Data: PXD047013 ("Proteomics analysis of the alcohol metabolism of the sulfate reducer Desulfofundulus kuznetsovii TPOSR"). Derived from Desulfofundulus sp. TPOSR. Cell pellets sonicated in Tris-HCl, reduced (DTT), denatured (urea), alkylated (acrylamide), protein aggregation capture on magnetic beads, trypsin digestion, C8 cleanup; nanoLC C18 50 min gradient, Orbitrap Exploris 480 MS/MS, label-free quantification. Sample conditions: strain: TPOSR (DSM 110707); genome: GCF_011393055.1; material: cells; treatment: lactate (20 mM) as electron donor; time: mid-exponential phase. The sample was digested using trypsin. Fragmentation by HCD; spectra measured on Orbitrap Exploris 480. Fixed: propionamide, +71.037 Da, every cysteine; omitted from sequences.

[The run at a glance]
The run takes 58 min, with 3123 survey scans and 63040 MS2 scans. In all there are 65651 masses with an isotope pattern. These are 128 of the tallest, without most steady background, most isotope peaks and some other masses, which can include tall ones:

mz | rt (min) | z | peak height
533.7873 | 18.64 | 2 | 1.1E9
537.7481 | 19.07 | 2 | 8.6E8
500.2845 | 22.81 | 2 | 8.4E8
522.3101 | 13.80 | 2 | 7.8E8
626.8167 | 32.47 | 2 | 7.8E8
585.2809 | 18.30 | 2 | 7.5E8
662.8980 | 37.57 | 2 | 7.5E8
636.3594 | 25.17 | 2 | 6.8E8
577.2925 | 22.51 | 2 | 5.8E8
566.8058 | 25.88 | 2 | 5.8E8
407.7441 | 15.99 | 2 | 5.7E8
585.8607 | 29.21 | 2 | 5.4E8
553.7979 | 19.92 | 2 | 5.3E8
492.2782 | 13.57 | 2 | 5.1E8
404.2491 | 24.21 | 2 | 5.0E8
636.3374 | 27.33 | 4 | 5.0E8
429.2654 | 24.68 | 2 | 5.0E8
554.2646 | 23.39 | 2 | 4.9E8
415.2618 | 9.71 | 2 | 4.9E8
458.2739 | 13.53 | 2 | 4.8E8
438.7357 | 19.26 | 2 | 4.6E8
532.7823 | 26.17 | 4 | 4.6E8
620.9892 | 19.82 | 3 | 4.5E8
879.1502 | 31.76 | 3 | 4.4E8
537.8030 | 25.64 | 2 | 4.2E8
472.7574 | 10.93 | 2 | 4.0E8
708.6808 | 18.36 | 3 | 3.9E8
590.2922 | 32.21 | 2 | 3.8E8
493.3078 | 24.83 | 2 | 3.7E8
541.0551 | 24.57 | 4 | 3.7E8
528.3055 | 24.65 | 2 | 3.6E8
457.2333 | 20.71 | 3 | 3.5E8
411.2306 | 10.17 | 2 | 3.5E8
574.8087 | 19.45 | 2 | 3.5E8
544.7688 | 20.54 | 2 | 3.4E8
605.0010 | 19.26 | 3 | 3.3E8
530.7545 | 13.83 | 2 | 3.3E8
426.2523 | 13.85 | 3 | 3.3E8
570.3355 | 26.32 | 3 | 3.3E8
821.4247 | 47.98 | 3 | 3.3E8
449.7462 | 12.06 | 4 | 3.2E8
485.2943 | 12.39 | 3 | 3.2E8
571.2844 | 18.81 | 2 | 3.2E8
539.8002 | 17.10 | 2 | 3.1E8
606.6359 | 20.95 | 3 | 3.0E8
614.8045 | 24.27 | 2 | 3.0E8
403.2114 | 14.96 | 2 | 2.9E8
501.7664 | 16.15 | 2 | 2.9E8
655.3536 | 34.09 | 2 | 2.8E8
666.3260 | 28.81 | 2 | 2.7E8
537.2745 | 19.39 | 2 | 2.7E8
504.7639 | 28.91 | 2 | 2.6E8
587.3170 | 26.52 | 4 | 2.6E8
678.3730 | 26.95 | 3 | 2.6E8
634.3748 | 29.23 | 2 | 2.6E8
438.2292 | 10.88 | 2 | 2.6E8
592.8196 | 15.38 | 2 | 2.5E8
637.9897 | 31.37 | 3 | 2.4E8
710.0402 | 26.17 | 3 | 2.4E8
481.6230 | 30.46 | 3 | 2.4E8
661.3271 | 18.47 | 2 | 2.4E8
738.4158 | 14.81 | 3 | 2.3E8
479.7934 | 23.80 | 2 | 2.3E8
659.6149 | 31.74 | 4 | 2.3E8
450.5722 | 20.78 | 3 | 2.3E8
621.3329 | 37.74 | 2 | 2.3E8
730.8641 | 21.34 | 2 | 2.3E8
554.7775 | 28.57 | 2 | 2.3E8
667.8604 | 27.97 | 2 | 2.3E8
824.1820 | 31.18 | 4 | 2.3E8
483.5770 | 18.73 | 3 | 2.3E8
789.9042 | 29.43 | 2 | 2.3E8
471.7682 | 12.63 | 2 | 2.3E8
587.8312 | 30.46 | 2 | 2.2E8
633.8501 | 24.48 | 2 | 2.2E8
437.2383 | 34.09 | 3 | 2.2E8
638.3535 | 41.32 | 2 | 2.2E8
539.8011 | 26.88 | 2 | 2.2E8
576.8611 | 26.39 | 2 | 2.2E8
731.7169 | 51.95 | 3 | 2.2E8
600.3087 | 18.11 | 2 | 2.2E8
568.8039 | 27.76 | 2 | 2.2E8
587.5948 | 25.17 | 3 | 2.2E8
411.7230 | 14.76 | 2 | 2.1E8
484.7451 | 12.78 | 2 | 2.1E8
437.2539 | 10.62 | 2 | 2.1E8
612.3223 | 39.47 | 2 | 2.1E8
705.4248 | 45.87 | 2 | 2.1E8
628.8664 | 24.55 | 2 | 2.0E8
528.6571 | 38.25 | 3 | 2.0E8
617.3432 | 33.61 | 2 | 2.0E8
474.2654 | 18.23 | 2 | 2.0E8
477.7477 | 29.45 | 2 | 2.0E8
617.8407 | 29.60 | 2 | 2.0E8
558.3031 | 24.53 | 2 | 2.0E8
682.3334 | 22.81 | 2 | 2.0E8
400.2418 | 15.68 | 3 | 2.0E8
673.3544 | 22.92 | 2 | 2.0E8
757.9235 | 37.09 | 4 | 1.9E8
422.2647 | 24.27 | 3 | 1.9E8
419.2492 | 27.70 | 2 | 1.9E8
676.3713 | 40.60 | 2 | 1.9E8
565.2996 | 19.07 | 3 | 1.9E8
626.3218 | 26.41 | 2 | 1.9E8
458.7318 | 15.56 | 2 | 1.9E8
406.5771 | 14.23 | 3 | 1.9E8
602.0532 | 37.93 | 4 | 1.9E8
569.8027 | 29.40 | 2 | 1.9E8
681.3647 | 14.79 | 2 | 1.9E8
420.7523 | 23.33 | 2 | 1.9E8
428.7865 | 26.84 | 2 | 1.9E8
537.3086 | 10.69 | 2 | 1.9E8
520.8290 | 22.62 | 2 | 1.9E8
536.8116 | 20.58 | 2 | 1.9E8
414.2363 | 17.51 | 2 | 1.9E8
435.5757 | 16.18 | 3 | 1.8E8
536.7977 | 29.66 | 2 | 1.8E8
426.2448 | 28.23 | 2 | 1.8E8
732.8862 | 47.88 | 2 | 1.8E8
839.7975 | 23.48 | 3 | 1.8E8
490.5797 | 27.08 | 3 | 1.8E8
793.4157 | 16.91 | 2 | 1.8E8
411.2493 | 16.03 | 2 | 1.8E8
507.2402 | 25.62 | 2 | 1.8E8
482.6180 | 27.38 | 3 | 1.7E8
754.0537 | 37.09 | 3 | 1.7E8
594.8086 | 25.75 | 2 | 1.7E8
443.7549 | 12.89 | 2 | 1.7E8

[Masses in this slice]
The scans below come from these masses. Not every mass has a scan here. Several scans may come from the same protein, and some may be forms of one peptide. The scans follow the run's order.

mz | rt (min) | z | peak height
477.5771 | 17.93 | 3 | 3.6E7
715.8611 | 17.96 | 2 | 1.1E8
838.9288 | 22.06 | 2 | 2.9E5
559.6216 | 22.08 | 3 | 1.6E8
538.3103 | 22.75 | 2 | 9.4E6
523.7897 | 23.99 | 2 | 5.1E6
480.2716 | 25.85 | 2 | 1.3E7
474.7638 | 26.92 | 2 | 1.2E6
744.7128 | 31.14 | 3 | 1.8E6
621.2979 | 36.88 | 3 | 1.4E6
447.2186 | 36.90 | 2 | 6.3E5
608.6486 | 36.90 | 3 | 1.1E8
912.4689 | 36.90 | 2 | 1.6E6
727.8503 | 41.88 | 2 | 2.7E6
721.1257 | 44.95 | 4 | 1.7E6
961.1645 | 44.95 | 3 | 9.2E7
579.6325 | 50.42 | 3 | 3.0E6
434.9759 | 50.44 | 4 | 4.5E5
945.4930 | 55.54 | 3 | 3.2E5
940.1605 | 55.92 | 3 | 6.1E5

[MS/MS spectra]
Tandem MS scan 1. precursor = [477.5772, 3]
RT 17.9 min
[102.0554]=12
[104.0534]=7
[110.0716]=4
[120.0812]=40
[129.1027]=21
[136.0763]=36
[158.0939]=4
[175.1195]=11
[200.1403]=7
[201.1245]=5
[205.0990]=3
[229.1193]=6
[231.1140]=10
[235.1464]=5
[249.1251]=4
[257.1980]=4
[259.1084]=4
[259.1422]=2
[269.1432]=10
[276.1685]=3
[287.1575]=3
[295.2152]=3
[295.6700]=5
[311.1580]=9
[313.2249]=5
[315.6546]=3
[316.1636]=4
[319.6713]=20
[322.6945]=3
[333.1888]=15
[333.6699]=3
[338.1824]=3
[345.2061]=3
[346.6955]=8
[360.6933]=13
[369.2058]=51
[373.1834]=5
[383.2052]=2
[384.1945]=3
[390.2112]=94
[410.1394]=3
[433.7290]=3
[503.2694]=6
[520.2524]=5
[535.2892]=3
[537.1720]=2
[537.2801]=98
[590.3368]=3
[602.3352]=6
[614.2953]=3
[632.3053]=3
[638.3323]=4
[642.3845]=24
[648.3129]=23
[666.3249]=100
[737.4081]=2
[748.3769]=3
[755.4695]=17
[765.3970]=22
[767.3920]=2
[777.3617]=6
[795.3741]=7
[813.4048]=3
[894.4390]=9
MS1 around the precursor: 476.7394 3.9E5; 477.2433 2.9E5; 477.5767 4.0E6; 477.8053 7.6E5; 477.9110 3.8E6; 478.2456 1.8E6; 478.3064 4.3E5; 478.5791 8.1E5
Suggested sequence: KKDMYVEFGGTR (very high, 99%)
Protein: CO-methylating acetyl-CoA synthase (SAMN02745219_00980, A0A1M6DN89, Desulfofundulus thermosubterraneus)
Interpreted peaks: 666.3249 = b5+; 537.2801 = y5+; 390.2112 = y4+; 120.0812 = imm F; 136.0763 = imm Y; 648.3129 = b5-H2O+; 765.3970 = b6+; 129.1027 = b2++; 333.1888 = y3+; 102.0554 = imm E; 175.1195 = y1+; 269.1432 = y5++; 894.4390 = b7+; 104.0534 = imm M; 229.1193 = int VE; 503.2694 = b4+; 373.1834 = y4-NH3+; 520.2524 = y5-NH3+; 201.1245 = int VE-CO; 257.1980 = b2+; 316.1636 = y3-NH3+; 158.0939 = y1-NH3+; 638.3323 = a5+; 276.1685 = y2+; 410.1394 = int DMY; 333.6699 = b5++; 748.3769 = b6-NH3+; 205.0990 = int FG; 383.2052 = b6++; 259.1422 = y2-NH3+; 737.4081 = a6+

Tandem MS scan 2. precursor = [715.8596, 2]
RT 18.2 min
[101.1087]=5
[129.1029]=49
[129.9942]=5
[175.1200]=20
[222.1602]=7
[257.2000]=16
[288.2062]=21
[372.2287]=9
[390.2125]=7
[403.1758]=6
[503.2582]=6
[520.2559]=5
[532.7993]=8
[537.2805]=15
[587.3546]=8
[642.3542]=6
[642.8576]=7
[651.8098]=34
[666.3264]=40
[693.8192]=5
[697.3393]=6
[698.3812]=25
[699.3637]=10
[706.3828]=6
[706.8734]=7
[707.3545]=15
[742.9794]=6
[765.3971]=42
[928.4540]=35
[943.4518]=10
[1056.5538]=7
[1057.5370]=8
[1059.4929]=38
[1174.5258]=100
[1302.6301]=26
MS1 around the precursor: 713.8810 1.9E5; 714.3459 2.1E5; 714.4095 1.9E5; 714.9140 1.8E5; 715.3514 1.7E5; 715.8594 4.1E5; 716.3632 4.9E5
The same neutral mass as scan 1, in a different charge state and at about the same time. Shared peaks include scan 1's b2+, b4+, b5+, b6+, y1+, y4+ and y5+.
Suggested sequence: KKDMYVEFGGTR (very high, 99%)
Protein: CO-methylating acetyl-CoA synthase (SAMN02745219_00980, A0A1M6DN89, Desulfofundulus thermosubterraneus)
Interpreted peaks: 1174.5258 = y10+; 765.3971 = b6+; 666.3264 = b5+; 1059.4929 = y9+; 928.4540 = y8+; 651.8098 = y11++; 1302.6301 = y11+; 175.1200 = y1+; 257.2000 = b2+; 537.2805 = y5+; 707.3545 = p-NH3++; 372.2287 = b3+; 390.2125 = y4+; 503.2582 = b4+; 520.2559 = y5-NH3+; 101.1087 = a1+

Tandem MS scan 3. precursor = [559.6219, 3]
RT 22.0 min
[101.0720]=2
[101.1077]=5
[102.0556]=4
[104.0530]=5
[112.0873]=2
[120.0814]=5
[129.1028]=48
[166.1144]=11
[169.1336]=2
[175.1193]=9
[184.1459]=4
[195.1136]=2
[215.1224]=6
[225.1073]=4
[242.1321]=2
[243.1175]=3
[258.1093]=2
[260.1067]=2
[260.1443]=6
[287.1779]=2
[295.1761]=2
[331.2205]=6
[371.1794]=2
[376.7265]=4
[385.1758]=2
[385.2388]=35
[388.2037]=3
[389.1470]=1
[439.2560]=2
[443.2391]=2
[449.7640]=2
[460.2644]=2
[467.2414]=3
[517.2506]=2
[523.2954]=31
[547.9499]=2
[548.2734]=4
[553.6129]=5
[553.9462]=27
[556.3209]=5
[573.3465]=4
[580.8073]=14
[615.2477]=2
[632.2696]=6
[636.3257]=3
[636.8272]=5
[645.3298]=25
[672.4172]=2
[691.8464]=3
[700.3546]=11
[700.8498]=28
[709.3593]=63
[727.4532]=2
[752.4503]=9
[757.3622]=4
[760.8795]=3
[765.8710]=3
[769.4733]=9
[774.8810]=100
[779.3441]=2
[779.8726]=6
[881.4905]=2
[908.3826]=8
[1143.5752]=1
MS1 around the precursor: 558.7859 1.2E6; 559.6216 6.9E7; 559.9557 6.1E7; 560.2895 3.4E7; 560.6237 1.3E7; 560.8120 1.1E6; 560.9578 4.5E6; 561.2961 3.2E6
Suggested sequence: KMQEDFEPVLERR (very high, 99%)
Protein: CO-methylating acetyl-CoA synthase (SAMN02745219_00980, A0A1M6DN89, Desulfofundulus thermosubterraneus)
Interpreted peaks: 774.8810 = y12++; 709.3593 = y11++; 385.2388 = y6++; 523.2954 = y8++; 700.8498 = y11-NH3++; 553.9462 = p-NH3+++; 645.3298 = y10++; 580.8073 = y9++; 166.1144 = y2++; 700.3546 = y11-H2O++; 769.4733 = y6+; 752.4503 = y6-NH3+; 175.1193 = y1+; 908.3826 = b7+; 331.2205 = y2+; 632.2696 = b5+; 260.1443 = b2+; 104.0530 = imm M; 120.0814 = imm F; 556.3209 = y4-NH3+; 553.6129 = p-H2O+++; 101.1077 = a1+; 376.7265 = y6-NH3++; 573.3465 = y4+; 102.0556 = imm E; 243.1175 = b2-NH3+; 636.3257 = y10-H2O++; 765.8710 = y12-H2O++; 388.2037 = b3+; 779.3441 = b6+; 260.1067 = int MQ; 881.4905 = y7-NH3+; 460.2644 = y3+; 112.0873 = imm R-NH3; 449.7640 = y7++; 242.1321 = b2-H2O+; 101.0720 = imm Q; 615.2477 = b5-NH3+; 443.2391 = y3-NH3+; 517.2506 = b4+; 287.1779 = y4++; 439.2560 = int EPVL; 258.1093 = int QE; 672.4172 = y5+; 371.1794 = b3-NH3+; 389.1470 = int MQE; 1143.5752 = y9-NH3+

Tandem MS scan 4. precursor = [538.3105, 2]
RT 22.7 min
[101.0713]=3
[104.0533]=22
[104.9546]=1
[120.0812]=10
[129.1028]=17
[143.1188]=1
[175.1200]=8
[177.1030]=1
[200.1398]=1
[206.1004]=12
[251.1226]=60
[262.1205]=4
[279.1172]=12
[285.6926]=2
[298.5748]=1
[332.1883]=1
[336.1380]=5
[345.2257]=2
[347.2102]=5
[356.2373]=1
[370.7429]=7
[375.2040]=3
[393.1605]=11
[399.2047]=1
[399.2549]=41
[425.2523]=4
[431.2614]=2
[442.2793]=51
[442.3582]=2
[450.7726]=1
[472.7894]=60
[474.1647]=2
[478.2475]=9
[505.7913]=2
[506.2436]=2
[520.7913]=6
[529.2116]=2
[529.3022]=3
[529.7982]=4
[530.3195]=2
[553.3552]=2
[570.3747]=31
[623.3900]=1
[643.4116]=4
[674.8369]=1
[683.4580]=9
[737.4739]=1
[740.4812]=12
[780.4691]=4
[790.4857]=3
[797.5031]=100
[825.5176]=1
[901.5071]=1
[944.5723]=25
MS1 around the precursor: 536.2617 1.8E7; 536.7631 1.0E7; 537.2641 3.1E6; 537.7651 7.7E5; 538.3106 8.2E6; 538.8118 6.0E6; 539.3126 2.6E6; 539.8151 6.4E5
Suggested sequence: MFGGIKPGLR (very high, 99%)
Protein: CO-methylating acetyl-CoA synthase (SAMN02745219_00980, A0A1M6DN89, Desulfofundulus thermosubterraneus)
Interpreted peaks: 797.5031 = y8+; 472.7894 = y9++; 251.1226 = a2+; 442.2793 = y4+; 399.2549 = y8++; 570.3747 = y5+; 944.5723 = y9+; 104.0533 = imm M; 279.1172 = b2+; 740.4812 = y7+; 393.1605 = b4+; 120.0812 = imm F; 683.4580 = y6+; 478.2475 = a5+; 175.1200 = y1+; 370.7429 = y7++; 336.1380 = b3+; 262.1205 = int FGG; 529.7982 = p-NH3++; 425.2523 = y4-NH3+; 780.4691 = y8-NH3+; 375.2040 = int FGGI; 529.3022 = p-H2O++; 506.2436 = b5+; 285.6926 = y5++; 345.2257 = y3+; 901.5071 = b9+

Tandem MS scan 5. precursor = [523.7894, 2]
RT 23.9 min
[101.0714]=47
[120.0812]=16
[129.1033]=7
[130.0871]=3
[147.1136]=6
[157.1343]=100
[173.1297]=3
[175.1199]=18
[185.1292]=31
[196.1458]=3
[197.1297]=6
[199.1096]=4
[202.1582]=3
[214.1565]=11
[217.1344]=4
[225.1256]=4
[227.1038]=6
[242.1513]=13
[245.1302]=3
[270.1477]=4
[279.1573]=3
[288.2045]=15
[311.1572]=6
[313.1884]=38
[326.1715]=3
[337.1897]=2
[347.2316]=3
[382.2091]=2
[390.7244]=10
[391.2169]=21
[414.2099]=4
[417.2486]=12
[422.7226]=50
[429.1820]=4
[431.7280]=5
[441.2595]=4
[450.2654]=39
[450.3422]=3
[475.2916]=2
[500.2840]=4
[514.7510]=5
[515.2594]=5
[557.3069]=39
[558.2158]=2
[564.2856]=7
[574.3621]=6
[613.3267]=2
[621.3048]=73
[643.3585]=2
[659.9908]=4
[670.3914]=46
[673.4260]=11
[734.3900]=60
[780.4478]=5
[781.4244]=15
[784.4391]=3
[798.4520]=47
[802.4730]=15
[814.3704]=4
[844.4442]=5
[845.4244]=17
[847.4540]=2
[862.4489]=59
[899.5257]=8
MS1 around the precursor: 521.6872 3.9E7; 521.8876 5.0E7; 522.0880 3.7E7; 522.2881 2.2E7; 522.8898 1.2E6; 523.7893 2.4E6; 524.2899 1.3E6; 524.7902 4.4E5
Suggested sequence: AIQLGM(+15.99)ELR (very high, 99%)
Protein: CO-methylating acetyl-CoA synthase (SAMN02745219_00980, A0A1M6DN89, Desulfofundulus thermosubterraneus)
Interpreted peaks: 157.1343 = a2+; 621.3048 = y5+; 734.3900 = y6+; 862.4489 = y7+; 422.7226 = y7-H2O++; 101.0714 = imm Q; 798.4520 = y7-CH4SO+; 670.3914 = y6-CH4SO+; 557.3069 = y5-CH4SO+; 313.1884 = b3+; 185.1292 = b2+; 175.1199 = y1+; 845.4244 = y7-NH3+; 288.2045 = y2+; 242.1513 = int IQ; 417.2486 = y3+; 214.1565 = int IQ-CO; 564.2856 = y4+; 311.1572 = y5++; 431.7280 = y7++; 844.4442 = y7-H2O+; 500.2840 = y4-CH4SO+; 279.1573 = y5-CH4SO++
Apparently also in the isolation window: FPEVVQTVK, charge 2, m/z 523.80; its peaks: 147.1136 = y1+; 245.1302 = b2+; 347.2316 = y3+; 475.2916 = y4+; 574.3621 = y5+; 673.4260 = y6+; 802.4730 = y7+; 899.5257 = y8+

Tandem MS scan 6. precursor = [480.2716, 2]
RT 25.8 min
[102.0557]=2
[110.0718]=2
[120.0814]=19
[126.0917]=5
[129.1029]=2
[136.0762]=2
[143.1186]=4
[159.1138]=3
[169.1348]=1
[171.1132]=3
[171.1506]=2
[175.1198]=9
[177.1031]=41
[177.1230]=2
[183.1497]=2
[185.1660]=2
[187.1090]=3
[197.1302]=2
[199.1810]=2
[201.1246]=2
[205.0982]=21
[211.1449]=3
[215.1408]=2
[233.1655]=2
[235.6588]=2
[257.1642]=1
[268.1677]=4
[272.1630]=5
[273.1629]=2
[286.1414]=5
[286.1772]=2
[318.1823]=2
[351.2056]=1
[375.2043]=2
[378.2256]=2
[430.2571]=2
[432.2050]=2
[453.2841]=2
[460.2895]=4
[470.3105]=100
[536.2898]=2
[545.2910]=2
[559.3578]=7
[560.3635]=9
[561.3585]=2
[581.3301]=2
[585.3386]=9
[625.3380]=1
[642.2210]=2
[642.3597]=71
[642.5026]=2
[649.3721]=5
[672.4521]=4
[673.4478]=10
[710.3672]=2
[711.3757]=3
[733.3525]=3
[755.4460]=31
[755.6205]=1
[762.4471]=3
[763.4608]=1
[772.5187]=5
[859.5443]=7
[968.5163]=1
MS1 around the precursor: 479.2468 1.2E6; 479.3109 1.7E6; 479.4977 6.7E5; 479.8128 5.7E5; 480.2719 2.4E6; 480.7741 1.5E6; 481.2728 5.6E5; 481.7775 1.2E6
Suggested sequence: GFIGDPVVR (very high, 99%)
Protein: CO-methylating acetyl-CoA synthase (SAMN02745219_00980, A0A1M6DN89, Desulfofundulus thermosubterraneus)
Interpreted peaks: 470.3105 = y4+; 642.3597 = y6+; 177.1031 = a2+; 755.4460 = y7+; 205.0982 = b2+; 120.0814 = imm F; 585.3386 = y5+; 175.1198 = y1+; 286.1414 = int IGD; 143.1186 = int IG-CO; 171.1132 = int IG; 318.1823 = b3+; 453.2841 = y4-NH3+; 378.2256 = y7++; 197.1302 = int PV; 235.6588 = y4++; 375.2043 = b4+; 257.1642 = y2-NH3+; 169.1348 = int PV-CO; 625.3380 = y6-NH3+

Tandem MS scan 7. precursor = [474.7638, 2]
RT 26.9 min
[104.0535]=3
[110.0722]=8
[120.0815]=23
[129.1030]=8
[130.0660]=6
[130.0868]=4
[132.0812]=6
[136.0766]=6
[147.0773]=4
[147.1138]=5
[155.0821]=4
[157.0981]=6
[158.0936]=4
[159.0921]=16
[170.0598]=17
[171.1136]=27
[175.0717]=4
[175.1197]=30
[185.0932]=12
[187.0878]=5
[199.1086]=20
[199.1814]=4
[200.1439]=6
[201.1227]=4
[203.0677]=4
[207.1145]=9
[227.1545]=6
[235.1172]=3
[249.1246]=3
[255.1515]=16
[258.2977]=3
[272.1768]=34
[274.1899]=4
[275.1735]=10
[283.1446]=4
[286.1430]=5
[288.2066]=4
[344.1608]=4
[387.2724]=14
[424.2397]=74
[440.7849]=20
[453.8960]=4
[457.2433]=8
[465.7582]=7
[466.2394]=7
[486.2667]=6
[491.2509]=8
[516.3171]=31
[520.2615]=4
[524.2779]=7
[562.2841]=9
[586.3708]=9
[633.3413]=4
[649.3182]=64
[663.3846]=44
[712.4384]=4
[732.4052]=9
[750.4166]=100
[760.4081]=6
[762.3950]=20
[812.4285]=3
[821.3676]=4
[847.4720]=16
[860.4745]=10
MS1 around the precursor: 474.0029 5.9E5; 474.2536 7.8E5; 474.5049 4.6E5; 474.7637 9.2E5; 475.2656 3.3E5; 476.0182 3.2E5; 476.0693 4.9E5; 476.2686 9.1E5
Suggested sequence: TPSFELVR (very high, 99%)
Protein: CO-methylating acetyl-CoA synthase (SAMN02745219_00980, A0A1M6DN89, Desulfofundulus thermosubterraneus)
Interpreted peaks: 750.4166 = y6+; 424.2397 = y7++; 663.3846 = y5+; 516.3171 = y4+; 175.1197 = y1+; 171.1136 = a2+; 120.0815 = imm F; 199.1086 = b2+; 847.4720 = y7+; 387.2724 = y3+; 185.0932 = int PS; 732.4052 = y6-H2O+; 465.7582 = p-H2O++; 157.0981 = int PS-CO; 286.1430 = b3+; 158.0936 = y1-NH3+; 274.1899 = y2+

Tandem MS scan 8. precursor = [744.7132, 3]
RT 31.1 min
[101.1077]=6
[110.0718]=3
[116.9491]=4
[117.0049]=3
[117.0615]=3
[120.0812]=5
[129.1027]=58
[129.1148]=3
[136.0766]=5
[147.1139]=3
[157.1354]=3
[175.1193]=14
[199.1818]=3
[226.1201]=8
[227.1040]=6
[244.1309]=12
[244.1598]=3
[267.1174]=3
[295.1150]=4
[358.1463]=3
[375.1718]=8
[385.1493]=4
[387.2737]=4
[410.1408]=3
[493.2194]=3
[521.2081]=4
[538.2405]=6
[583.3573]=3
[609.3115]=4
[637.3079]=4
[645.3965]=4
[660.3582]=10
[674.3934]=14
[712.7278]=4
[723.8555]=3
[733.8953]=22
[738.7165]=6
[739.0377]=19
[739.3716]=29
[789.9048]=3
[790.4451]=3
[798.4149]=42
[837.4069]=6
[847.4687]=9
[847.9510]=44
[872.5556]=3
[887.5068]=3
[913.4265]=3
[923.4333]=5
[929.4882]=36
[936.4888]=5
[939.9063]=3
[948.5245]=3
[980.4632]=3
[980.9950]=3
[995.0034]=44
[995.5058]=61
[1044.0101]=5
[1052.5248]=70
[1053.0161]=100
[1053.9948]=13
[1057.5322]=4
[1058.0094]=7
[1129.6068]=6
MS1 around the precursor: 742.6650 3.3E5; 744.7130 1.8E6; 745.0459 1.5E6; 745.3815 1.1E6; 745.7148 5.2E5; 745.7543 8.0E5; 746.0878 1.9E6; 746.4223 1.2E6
Compared with scan 7, this peptide measures about 1283.60 Da heavier. Recurring here: that scan's y1+, y3+ and y7+.
Suggested sequence: KDMYVEFGGTRTPSFELVR (very high, 99%)
Protein: CO-methylating acetyl-CoA synthase (SAMN02745219_00980, A0A1M6DN89, Desulfofundulus thermosubterraneus)
Interpreted peaks: 1052.5248 = y18++; 995.5058 = y17++ isotope; 847.9510 = y15++; 995.0034 = y17++; 798.4149 = y14++; 929.4882 = y16++; 739.3716 = p-NH3+++ isotope; 733.8953 = y13++; 739.0377 = p-NH3+++; 175.1193 = y1+; 244.1309 = b2+; 660.3582 = y12++; 847.4687 = y7+; 375.1718 = b3+; 226.1201 = b2-H2O+; 227.1040 = b2-NH3+; 101.1077 = a1+; 538.2405 = b4+; 738.7165 = p-H2O+++; 120.0812 = imm F; 136.0766 = imm Y; 1044.0101 = y18-NH3++; 923.4333 = b16++; 521.2081 = b4-NH3+; 637.3079 = b5+; 387.2737 = y3+; 609.3115 = a5+; 295.1150 = int MY; 789.9048 = y14-NH3++; 129.1148 = imm R; 358.1463 = b3-NH3+; 267.1174 = int MY-CO; 410.1408 = int DMY; 948.5245 = y8+; 913.4265 = b7+

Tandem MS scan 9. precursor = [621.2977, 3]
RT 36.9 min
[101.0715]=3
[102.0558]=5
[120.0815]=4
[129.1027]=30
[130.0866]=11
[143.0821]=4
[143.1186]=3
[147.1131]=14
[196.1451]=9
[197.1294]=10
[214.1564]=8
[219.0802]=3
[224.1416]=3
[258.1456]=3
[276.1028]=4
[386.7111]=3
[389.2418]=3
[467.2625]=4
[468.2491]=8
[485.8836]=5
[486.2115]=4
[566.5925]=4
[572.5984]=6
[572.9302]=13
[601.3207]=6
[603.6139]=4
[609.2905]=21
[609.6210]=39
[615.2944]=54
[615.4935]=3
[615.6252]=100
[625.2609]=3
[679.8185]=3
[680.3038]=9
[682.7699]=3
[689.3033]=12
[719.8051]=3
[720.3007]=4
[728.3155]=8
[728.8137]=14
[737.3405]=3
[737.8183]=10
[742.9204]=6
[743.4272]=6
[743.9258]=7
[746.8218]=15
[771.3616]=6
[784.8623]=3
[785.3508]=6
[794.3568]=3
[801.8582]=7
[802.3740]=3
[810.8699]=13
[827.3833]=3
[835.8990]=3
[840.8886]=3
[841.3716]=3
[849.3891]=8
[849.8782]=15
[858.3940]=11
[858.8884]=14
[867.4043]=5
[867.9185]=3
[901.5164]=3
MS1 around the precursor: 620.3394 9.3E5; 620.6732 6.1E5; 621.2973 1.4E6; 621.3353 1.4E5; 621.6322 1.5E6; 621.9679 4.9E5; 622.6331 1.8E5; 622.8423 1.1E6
Suggested sequence: QIKDWFIYEPDLEK + a calcium ion in place of two protons (+37.947 Da) (site open) (high, 90%)
Protein: CO-methylating acetyl-CoA synthase (SAMN02745219_00980, A0A1M6DN89, Desulfofundulus thermosubterraneus)
Interpreted peaks: 615.6252 = p-NH3+++; 615.2944 = p-H2O+++; 129.1027 = y1-H2O+; 849.8782 = b13-NH3++; 746.8218 = y11++; 858.8884 = y13-NH3++; 728.8137 = b11-NH3++; 147.1131 = y1+; 810.8699 = y12++; 689.3033 = y10++; 130.0866 = y1-NH3+; 858.3940 = b13++; 737.8183 = y11-H2O++; 680.3038 = y10-H2O++; 849.3891 = b13-H2O++; 468.2491 = b4-NH3+; 214.1564 = a2+; 728.3155 = b11-H2O++; 801.8582 = y12-H2O++; 785.3508 = b12-NH3++; 601.3207 = y5+; 867.4043 = y13++; 102.0558 = imm E; 120.0815 = imm F; 467.2625 = b4-H2O+; 784.8623 = b12-H2O++; 679.8185 = b10++; 389.2418 = y3+; 258.1456 = y2-H2O+; 224.1416 = b2-H2O+; 101.0715 = a1+

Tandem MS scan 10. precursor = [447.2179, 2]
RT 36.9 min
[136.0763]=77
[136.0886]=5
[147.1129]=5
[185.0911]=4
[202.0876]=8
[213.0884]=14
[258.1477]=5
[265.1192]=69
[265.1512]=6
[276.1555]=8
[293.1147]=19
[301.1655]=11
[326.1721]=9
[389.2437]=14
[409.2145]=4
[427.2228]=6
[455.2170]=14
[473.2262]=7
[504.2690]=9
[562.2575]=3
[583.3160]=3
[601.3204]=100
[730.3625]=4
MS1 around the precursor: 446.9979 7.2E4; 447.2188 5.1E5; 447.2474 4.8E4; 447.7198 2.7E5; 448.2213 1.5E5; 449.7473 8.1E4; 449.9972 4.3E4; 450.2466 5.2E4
Compared with scan 9, the neutral mass is about 968.45 Da lighter. The two peak together, so the shorter may have broken off the longer in the ion source. The peaks in common include scan 9's y1+, y3+ and y5+.
Suggested sequence: YEPDLEK (very high, 99%)
Protein: CO-methylating acetyl-CoA synthase (SAMN02745219_00980, A0A1M6DN89, Desulfofundulus thermosubterraneus)
Interpreted peaks: 601.3204 = y5+; 136.0763 = imm Y; 265.1192 = a2+; 293.1147 = b2+; 455.2170 = int EPDL; 213.0884 = int PD; 389.2437 = y3+; 301.1655 = y5++; 326.1721 = int PDL; 504.2690 = y4+; 276.1555 = y2+; 147.1129 = y1+; 258.1477 = y2-H2O+; 185.0911 = int PD-CO; 730.3625 = y6+; 583.3160 = y5-H2O+

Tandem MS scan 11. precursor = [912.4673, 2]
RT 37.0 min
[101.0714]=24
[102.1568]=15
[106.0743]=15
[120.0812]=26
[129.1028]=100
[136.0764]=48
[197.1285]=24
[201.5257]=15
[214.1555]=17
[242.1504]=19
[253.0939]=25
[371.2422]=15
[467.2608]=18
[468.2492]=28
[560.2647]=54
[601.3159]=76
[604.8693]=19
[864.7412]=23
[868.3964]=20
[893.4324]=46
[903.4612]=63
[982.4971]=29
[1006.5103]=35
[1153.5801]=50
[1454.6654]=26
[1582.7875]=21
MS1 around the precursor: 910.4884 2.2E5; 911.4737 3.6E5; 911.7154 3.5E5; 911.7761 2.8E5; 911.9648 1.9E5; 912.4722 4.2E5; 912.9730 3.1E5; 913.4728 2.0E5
Suggested sequence: QIKDWFIYEPDLEK (high, 90%)
Protein: CO-methylating acetyl-CoA synthase (SAMN02745219_00980, A0A1M6DN89, Desulfofundulus thermosubterraneus)
Interpreted peaks: 129.1028 = y1-H2O+; 601.3159 = y5+; 903.4612 = p-H2O++; 1153.5801 = y9+; 136.0764 = imm Y; 893.4324 = y7+; 1006.5103 = y8+; 468.2492 = b4-NH3+; 1454.6654 = y11+; 120.0812 = imm F; 101.0714 = a1+; 1582.7875 = y12+; 242.1504 = b2+; 467.2608 = b4-H2O+; 214.1555 = a2+

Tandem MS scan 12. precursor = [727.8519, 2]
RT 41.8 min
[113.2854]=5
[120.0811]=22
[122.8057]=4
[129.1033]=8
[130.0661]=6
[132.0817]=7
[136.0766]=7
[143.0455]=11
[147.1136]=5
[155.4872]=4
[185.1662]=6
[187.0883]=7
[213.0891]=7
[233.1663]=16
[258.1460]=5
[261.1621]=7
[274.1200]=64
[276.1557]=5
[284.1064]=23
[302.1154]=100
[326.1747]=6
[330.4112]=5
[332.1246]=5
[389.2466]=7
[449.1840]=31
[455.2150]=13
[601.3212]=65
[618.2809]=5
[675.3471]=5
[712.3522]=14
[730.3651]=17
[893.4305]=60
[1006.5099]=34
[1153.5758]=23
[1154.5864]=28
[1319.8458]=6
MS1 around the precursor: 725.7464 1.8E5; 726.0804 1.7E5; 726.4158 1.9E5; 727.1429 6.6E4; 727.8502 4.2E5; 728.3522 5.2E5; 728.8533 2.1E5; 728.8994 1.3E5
Against scan 11, the neutral mass is about 369.23 Da lighter. Shared peaks include scan 11's y5+, y7+, y8+ and y9+.
Suggested sequence: DWFIYEPDLEK (very high, 99%)
Protein: CO-methylating acetyl-CoA synthase (SAMN02745219_00980, A0A1M6DN89, Desulfofundulus thermosubterraneus)
Interpreted peaks: 302.1154 = b2+; 601.3212 = y5+; 274.1200 = a2+; 893.4305 = y7+; 1006.5099 = y8+; 449.1840 = b3+; 1154.5864 = y9+ isotope; 284.1064 = b2-H2O+; 1153.5758 = y9+; 120.0811 = imm F; 730.3651 = y6+; 233.1663 = int FI-CO; 712.3522 = y6-H2O+; 455.2150 = int EPDL; 129.1033 = y1-H2O+; 261.1621 = int FI; 136.0766 = imm Y; 213.0891 = int PD; 326.1747 = int PDL; 147.1136 = y1+; 276.1557 = y2+; 258.1460 = y2-H2O+

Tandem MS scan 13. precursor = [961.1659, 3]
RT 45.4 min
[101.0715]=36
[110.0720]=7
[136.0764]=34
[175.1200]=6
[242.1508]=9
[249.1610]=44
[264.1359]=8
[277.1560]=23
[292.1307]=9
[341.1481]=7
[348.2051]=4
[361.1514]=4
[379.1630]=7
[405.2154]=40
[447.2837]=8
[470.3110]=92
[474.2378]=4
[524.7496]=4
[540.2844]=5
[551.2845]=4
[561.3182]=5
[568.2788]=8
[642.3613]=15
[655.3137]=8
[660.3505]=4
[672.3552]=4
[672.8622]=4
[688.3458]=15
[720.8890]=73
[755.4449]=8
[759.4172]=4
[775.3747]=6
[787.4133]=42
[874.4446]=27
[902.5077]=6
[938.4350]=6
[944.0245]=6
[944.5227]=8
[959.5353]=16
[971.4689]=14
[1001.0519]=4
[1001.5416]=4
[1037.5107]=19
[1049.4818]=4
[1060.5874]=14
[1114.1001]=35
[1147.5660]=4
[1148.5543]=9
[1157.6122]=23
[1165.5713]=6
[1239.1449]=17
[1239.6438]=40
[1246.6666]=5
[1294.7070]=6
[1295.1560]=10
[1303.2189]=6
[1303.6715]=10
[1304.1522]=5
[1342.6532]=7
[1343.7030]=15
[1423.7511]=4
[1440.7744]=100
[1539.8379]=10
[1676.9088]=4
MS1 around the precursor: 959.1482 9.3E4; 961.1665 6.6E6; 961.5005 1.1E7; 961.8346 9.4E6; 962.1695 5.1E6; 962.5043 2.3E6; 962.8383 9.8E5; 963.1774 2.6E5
Against scan 6, this peptide measures about 1921.95 Da heavier. Shared peaks include that scan's y1+, y4+, y6+ and y7+.
Suggested sequence: YLQYSPENPLHVPPWTGFIGDPVVR (very high, 99%)
Protein: CO-methylating acetyl-CoA synthase (SAMN02745219_00980, A0A1M6DN89, Desulfofundulus thermosubterraneus)
Interpreted peaks: 1440.7744 = y13+; 470.3110 = y4+; 720.8890 = y13++; 249.1610 = a2+; 1239.6438 = y22++ isotope; 405.2154 = b3+; 101.0715 = imm Q; 1114.1001 = y20++; 136.0764 = imm Y; 1157.6122 = y21++; 277.1560 = b2+; 1239.1449 = y22++; 959.5353 = y9+; 688.3458 = int PENPLH; 642.3613 = y6+; 1060.5874 = y10+; 1539.8379 = y14+; 292.1307 = int QY; 242.1508 = int LQ; 755.4449 = y7+; 944.5227 = y17++ isotope; 568.2788 = b4+; 655.3137 = b5+; 264.1359 = int QY-CO; 1342.6532 = b11+; 379.1630 = int QYS; 341.1481 = int PEN; 110.0720 = imm H; 944.0245 = y17++; 175.1200 = y1+; 902.5077 = y8+; 1246.6666 = y11+; 540.2844 = a4+; 1001.0519 = y18++; 1423.7511 = y13-NH3+; 672.8622 = y12++ isotope; 672.3552 = y12++; 361.1514 = int QYS-H2O; 348.2051 = int PLH; 551.2845 = int PENPL; 1676.9088 = y15+

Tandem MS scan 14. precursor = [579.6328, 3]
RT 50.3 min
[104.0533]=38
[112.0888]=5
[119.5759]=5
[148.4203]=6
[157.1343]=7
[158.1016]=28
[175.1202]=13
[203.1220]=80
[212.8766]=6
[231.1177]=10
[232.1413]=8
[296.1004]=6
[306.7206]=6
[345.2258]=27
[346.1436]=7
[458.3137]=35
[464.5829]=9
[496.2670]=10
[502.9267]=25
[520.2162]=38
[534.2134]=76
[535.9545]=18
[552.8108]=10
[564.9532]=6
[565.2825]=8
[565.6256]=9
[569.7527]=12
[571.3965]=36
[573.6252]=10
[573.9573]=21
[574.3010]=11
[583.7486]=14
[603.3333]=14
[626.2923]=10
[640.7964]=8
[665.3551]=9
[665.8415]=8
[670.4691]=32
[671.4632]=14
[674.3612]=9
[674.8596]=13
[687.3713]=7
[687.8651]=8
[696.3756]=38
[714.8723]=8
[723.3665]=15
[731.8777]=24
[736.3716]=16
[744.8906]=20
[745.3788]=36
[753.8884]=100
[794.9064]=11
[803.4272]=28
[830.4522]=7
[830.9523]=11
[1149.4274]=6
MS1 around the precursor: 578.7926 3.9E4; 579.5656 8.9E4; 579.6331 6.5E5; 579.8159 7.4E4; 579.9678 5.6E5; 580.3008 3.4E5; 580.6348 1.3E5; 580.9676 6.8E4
Suggested sequence: MVDWTIPGEVLILGR + a calcium ion in place of two protons (+37.947 Da) (site open) (high, 90%)
Protein: CO-methylating acetyl-CoA synthase (SAMN02745219_00980, A0A1M6DN89, Desulfofundulus thermosubterraneus)
Interpreted peaks: 753.8884 = y13++; 203.1220 = a2+; 104.0533 = imm M; 696.3756 = y12++; 745.3788 = y13-NH3++; 571.3965 = y5+; 458.3137 = y4+; 670.4691 = y6+; 803.4272 = y14++; 345.2258 = y3+; 502.9267 = y13+++; 573.9573 = p-NH3+++; 744.8906 = y13-H2O++; 535.9545 = y14+++; 603.3333 = y11++; 175.1202 = y1+; 794.9064 = y14-NH3++; 573.6252 = p-H2O+++; 496.2670 = y9++; 552.8108 = y10++; 231.1177 = b2+; 464.5829 = y12+++; 232.1413 = y2+; 687.8651 = y12-NH3++; 346.1436 = b3+; 687.3713 = y12-H2O++; 112.0888 = imm R-NH3

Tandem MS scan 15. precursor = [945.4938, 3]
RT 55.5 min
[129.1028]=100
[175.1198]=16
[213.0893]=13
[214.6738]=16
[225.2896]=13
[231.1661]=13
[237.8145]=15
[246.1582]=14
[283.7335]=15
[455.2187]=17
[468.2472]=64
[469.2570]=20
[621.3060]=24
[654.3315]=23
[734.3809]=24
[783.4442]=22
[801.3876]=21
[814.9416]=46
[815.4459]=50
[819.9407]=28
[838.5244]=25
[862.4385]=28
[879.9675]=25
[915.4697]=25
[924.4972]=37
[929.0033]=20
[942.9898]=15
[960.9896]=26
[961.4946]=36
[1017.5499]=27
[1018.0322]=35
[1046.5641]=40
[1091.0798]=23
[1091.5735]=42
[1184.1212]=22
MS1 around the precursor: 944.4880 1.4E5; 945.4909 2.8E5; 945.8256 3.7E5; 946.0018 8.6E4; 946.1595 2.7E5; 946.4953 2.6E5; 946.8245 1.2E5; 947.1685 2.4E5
Against scan 5, the neutral mass is about 1787.90 Da heavier. Recurring here: scan 5's y1+, y5+, y6+ and y7+.
Suggested sequence: (-17.03)-QIKDWFIYEPDLEKAIQLGM(+15.99)ELR (high, 90%)
Protein: CO-methylating acetyl-CoA synthase (SAMN02745219_00980, A0A1M6DN89, Desulfofundulus thermosubterraneus)
Interpreted peaks: 468.2472 = b4+; 815.4459 = y14++ isotope; 814.9416 = y14++; 1091.5735 = y18++ isotope; 1046.5641 = y9+; 961.4946 = y16++ isotope; 862.4385 = y7+; 1017.5499 = y17++; 960.9896 = y16++; 734.3809 = y6+; 621.3060 = y5+; 1091.0798 = y18++; 654.3315 = b5+; 1184.1212 = y19++; 801.3876 = b6+; 455.2187 = int EPDL; 175.1198 = y1+

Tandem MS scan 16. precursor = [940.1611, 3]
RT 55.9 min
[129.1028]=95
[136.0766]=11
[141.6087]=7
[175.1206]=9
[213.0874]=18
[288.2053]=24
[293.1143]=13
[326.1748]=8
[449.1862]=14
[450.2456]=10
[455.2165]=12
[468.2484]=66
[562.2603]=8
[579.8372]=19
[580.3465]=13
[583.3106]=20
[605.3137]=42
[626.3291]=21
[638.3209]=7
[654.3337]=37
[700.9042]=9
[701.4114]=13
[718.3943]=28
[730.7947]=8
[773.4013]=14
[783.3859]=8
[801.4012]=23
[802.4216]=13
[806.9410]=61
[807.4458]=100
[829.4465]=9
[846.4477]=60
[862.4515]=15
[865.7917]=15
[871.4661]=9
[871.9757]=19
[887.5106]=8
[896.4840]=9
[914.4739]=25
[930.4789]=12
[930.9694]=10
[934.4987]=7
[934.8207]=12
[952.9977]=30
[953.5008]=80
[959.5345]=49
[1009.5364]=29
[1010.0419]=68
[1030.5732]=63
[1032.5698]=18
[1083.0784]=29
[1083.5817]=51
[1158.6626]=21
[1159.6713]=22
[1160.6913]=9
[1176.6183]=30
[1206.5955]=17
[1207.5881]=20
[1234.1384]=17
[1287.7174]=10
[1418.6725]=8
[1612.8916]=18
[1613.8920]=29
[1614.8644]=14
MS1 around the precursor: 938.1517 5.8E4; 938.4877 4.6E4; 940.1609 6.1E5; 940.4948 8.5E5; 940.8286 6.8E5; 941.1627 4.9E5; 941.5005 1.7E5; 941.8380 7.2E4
Against scan 15, the neutral mass is about 16.00 Da lighter. Shared peaks include scan 15's b4+, b5+, b6+ and y1+. Shifted by that mass, divided by the ion's charge: scan 15's y5+ to 605.3137, y6+ to 718.3943, y7+ to 846.4477, y9+ to 1030.5732, y14++ to 806.9410.
Suggested sequence: (-17.03)-QIKDWFIYEPDLEKAIQLGMELR (very high, 99%)
Protein: CO-methylating acetyl-CoA synthase (SAMN02745219_00980, A0A1M6DN89, Desulfofundulus thermosubterraneus)
Interpreted peaks: 807.4458 = y14++ isotope; 1010.0419 = y17++ isotope; 468.2484 = b4+; 1030.5732 = y9+; 806.9410 = y14++; 846.4477 = y7+; 1083.5817 = y18++ isotope; 959.5345 = y8+; 605.3137 = y5+; 654.3337 = b5+; 952.9977 = y16++; 1083.0784 = y18++; 1613.8920 = y14+ isotope; 1009.5364 = y17++; 718.3943 = y6+; 914.4739 = b7+; 288.2053 = y2+; 801.4012 = b6+; 1159.6713 = y10+ isotope; 626.3291 = a5+; 1158.6626 = y10+; 583.3106 = int PDLEK; 579.8372 = y10++; 871.9757 = y15++ isotope; 1612.8916 = y14+; 213.0874 = int PD; 1206.5955 = b9+; 862.4515 = y15-H2O++; 773.4013 = a6+; 449.1862 = int DWF; 293.1143 = int YE; 701.4114 = y12++ isotope; 930.4789 = b15++; 455.2165 = int EPDL; 136.0766 = imm Y; 450.2456 = b4-H2O+; 1287.7174 = y11+; 871.4661 = y15++; 175.1206 = y1+; 700.9042 = y12++; 896.4840 = b7-H2O+; 783.3859 = b6-H2O+; 1418.6725 = b11+; 326.1748 = int PDL; 934.4987 = p-NH3+++

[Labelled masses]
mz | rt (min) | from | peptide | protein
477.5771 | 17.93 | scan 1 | KKDMYVEFGGTR | CO-methylating acetyl-CoA synthase (A0A1M6DN89)
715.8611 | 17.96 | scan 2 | KKDMYVEFGGTR | CO-methylating acetyl-CoA synthase (A0A1M6DN89)
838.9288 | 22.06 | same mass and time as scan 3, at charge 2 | KMQEDFEPVLERR | CO-methylating acetyl-CoA synthase (A0A1M6DN89)
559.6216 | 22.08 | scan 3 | KMQEDFEPVLERR | CO-methylating acetyl-CoA synthase (A0A1M6DN89)
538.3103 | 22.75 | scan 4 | MFGGIKPGLR | CO-methylating acetyl-CoA synthase (A0A1M6DN89)
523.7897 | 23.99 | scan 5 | AIQLGM(+15.99)ELR | CO-methylating acetyl-CoA synthase (A0A1M6DN89)
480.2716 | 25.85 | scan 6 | GFIGDPVVR | CO-methylating acetyl-CoA synthase (A0A1M6DN89)
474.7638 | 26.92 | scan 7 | TPSFELVR | CO-methylating acetyl-CoA synthase (A0A1M6DN89)
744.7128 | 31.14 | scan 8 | KDMYVEFGGTRTPSFELVR | CO-methylating acetyl-CoA synthase (A0A1M6DN89)
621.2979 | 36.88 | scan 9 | QIKDWFIYEPDLEK + a calcium ion in place of two protons (+37.947 Da) (site open) | CO-methylating acetyl-CoA synthase (A0A1M6DN89)
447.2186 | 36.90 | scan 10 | YEPDLEK | CO-methylating acetyl-CoA synthase (A0A1M6DN89)
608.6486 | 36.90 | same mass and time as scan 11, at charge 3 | QIKDWFIYEPDLEK | CO-methylating acetyl-CoA synthase (A0A1M6DN89)
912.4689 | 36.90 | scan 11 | QIKDWFIYEPDLEK | CO-methylating acetyl-CoA synthase (A0A1M6DN89)
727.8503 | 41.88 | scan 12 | DWFIYEPDLEK | CO-methylating acetyl-CoA synthase (A0A1M6DN89)
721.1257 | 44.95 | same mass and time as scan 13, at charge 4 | YLQYSPENPLHVPPWTGFIGDPVVR | CO-methylating acetyl-CoA synthase (A0A1M6DN89)
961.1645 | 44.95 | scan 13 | YLQYSPENPLHVPPWTGFIGDPVVR | CO-methylating acetyl-CoA synthase (A0A1M6DN89)
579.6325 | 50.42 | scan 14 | MVDWTIPGEVLILGR + a calcium ion in place of two protons (+37.947 Da) (site open) | CO-methylating acetyl-CoA synthase (A0A1M6DN89)
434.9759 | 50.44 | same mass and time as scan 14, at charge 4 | MVDWTIPGEVLILGR plus a calcium ion in place of two protons (+37.947 Da), site not determined | CO-methylating acetyl-CoA synthase (A0A1M6DN89)
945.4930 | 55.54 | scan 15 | (-17.03)-QIKDWFIYEPDLEKAIQLGM(+15.99)ELR | CO-methylating acetyl-CoA synthase (A0A1M6DN89)
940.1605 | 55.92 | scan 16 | (-17.03)-QIKDWFIYEPDLEKAIQLGMELR | CO-methylating acetyl-CoA synthase (A0A1M6DN89)

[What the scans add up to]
- Scans 1, 2, 3, 4, 5, 6, 7, 8, 9, 10, 11, 12, 13, 14, 15 and 16: 13 peptides of CO-methylating acetyl-CoA synthase (SAMN02745219_00980, A0A1M6DN89, Desulfofundulus thermosubterraneus). These scans cover residues 121-145, 151-165, 231-240, 290-312, 338-357 and 397-409 of its 732 residues.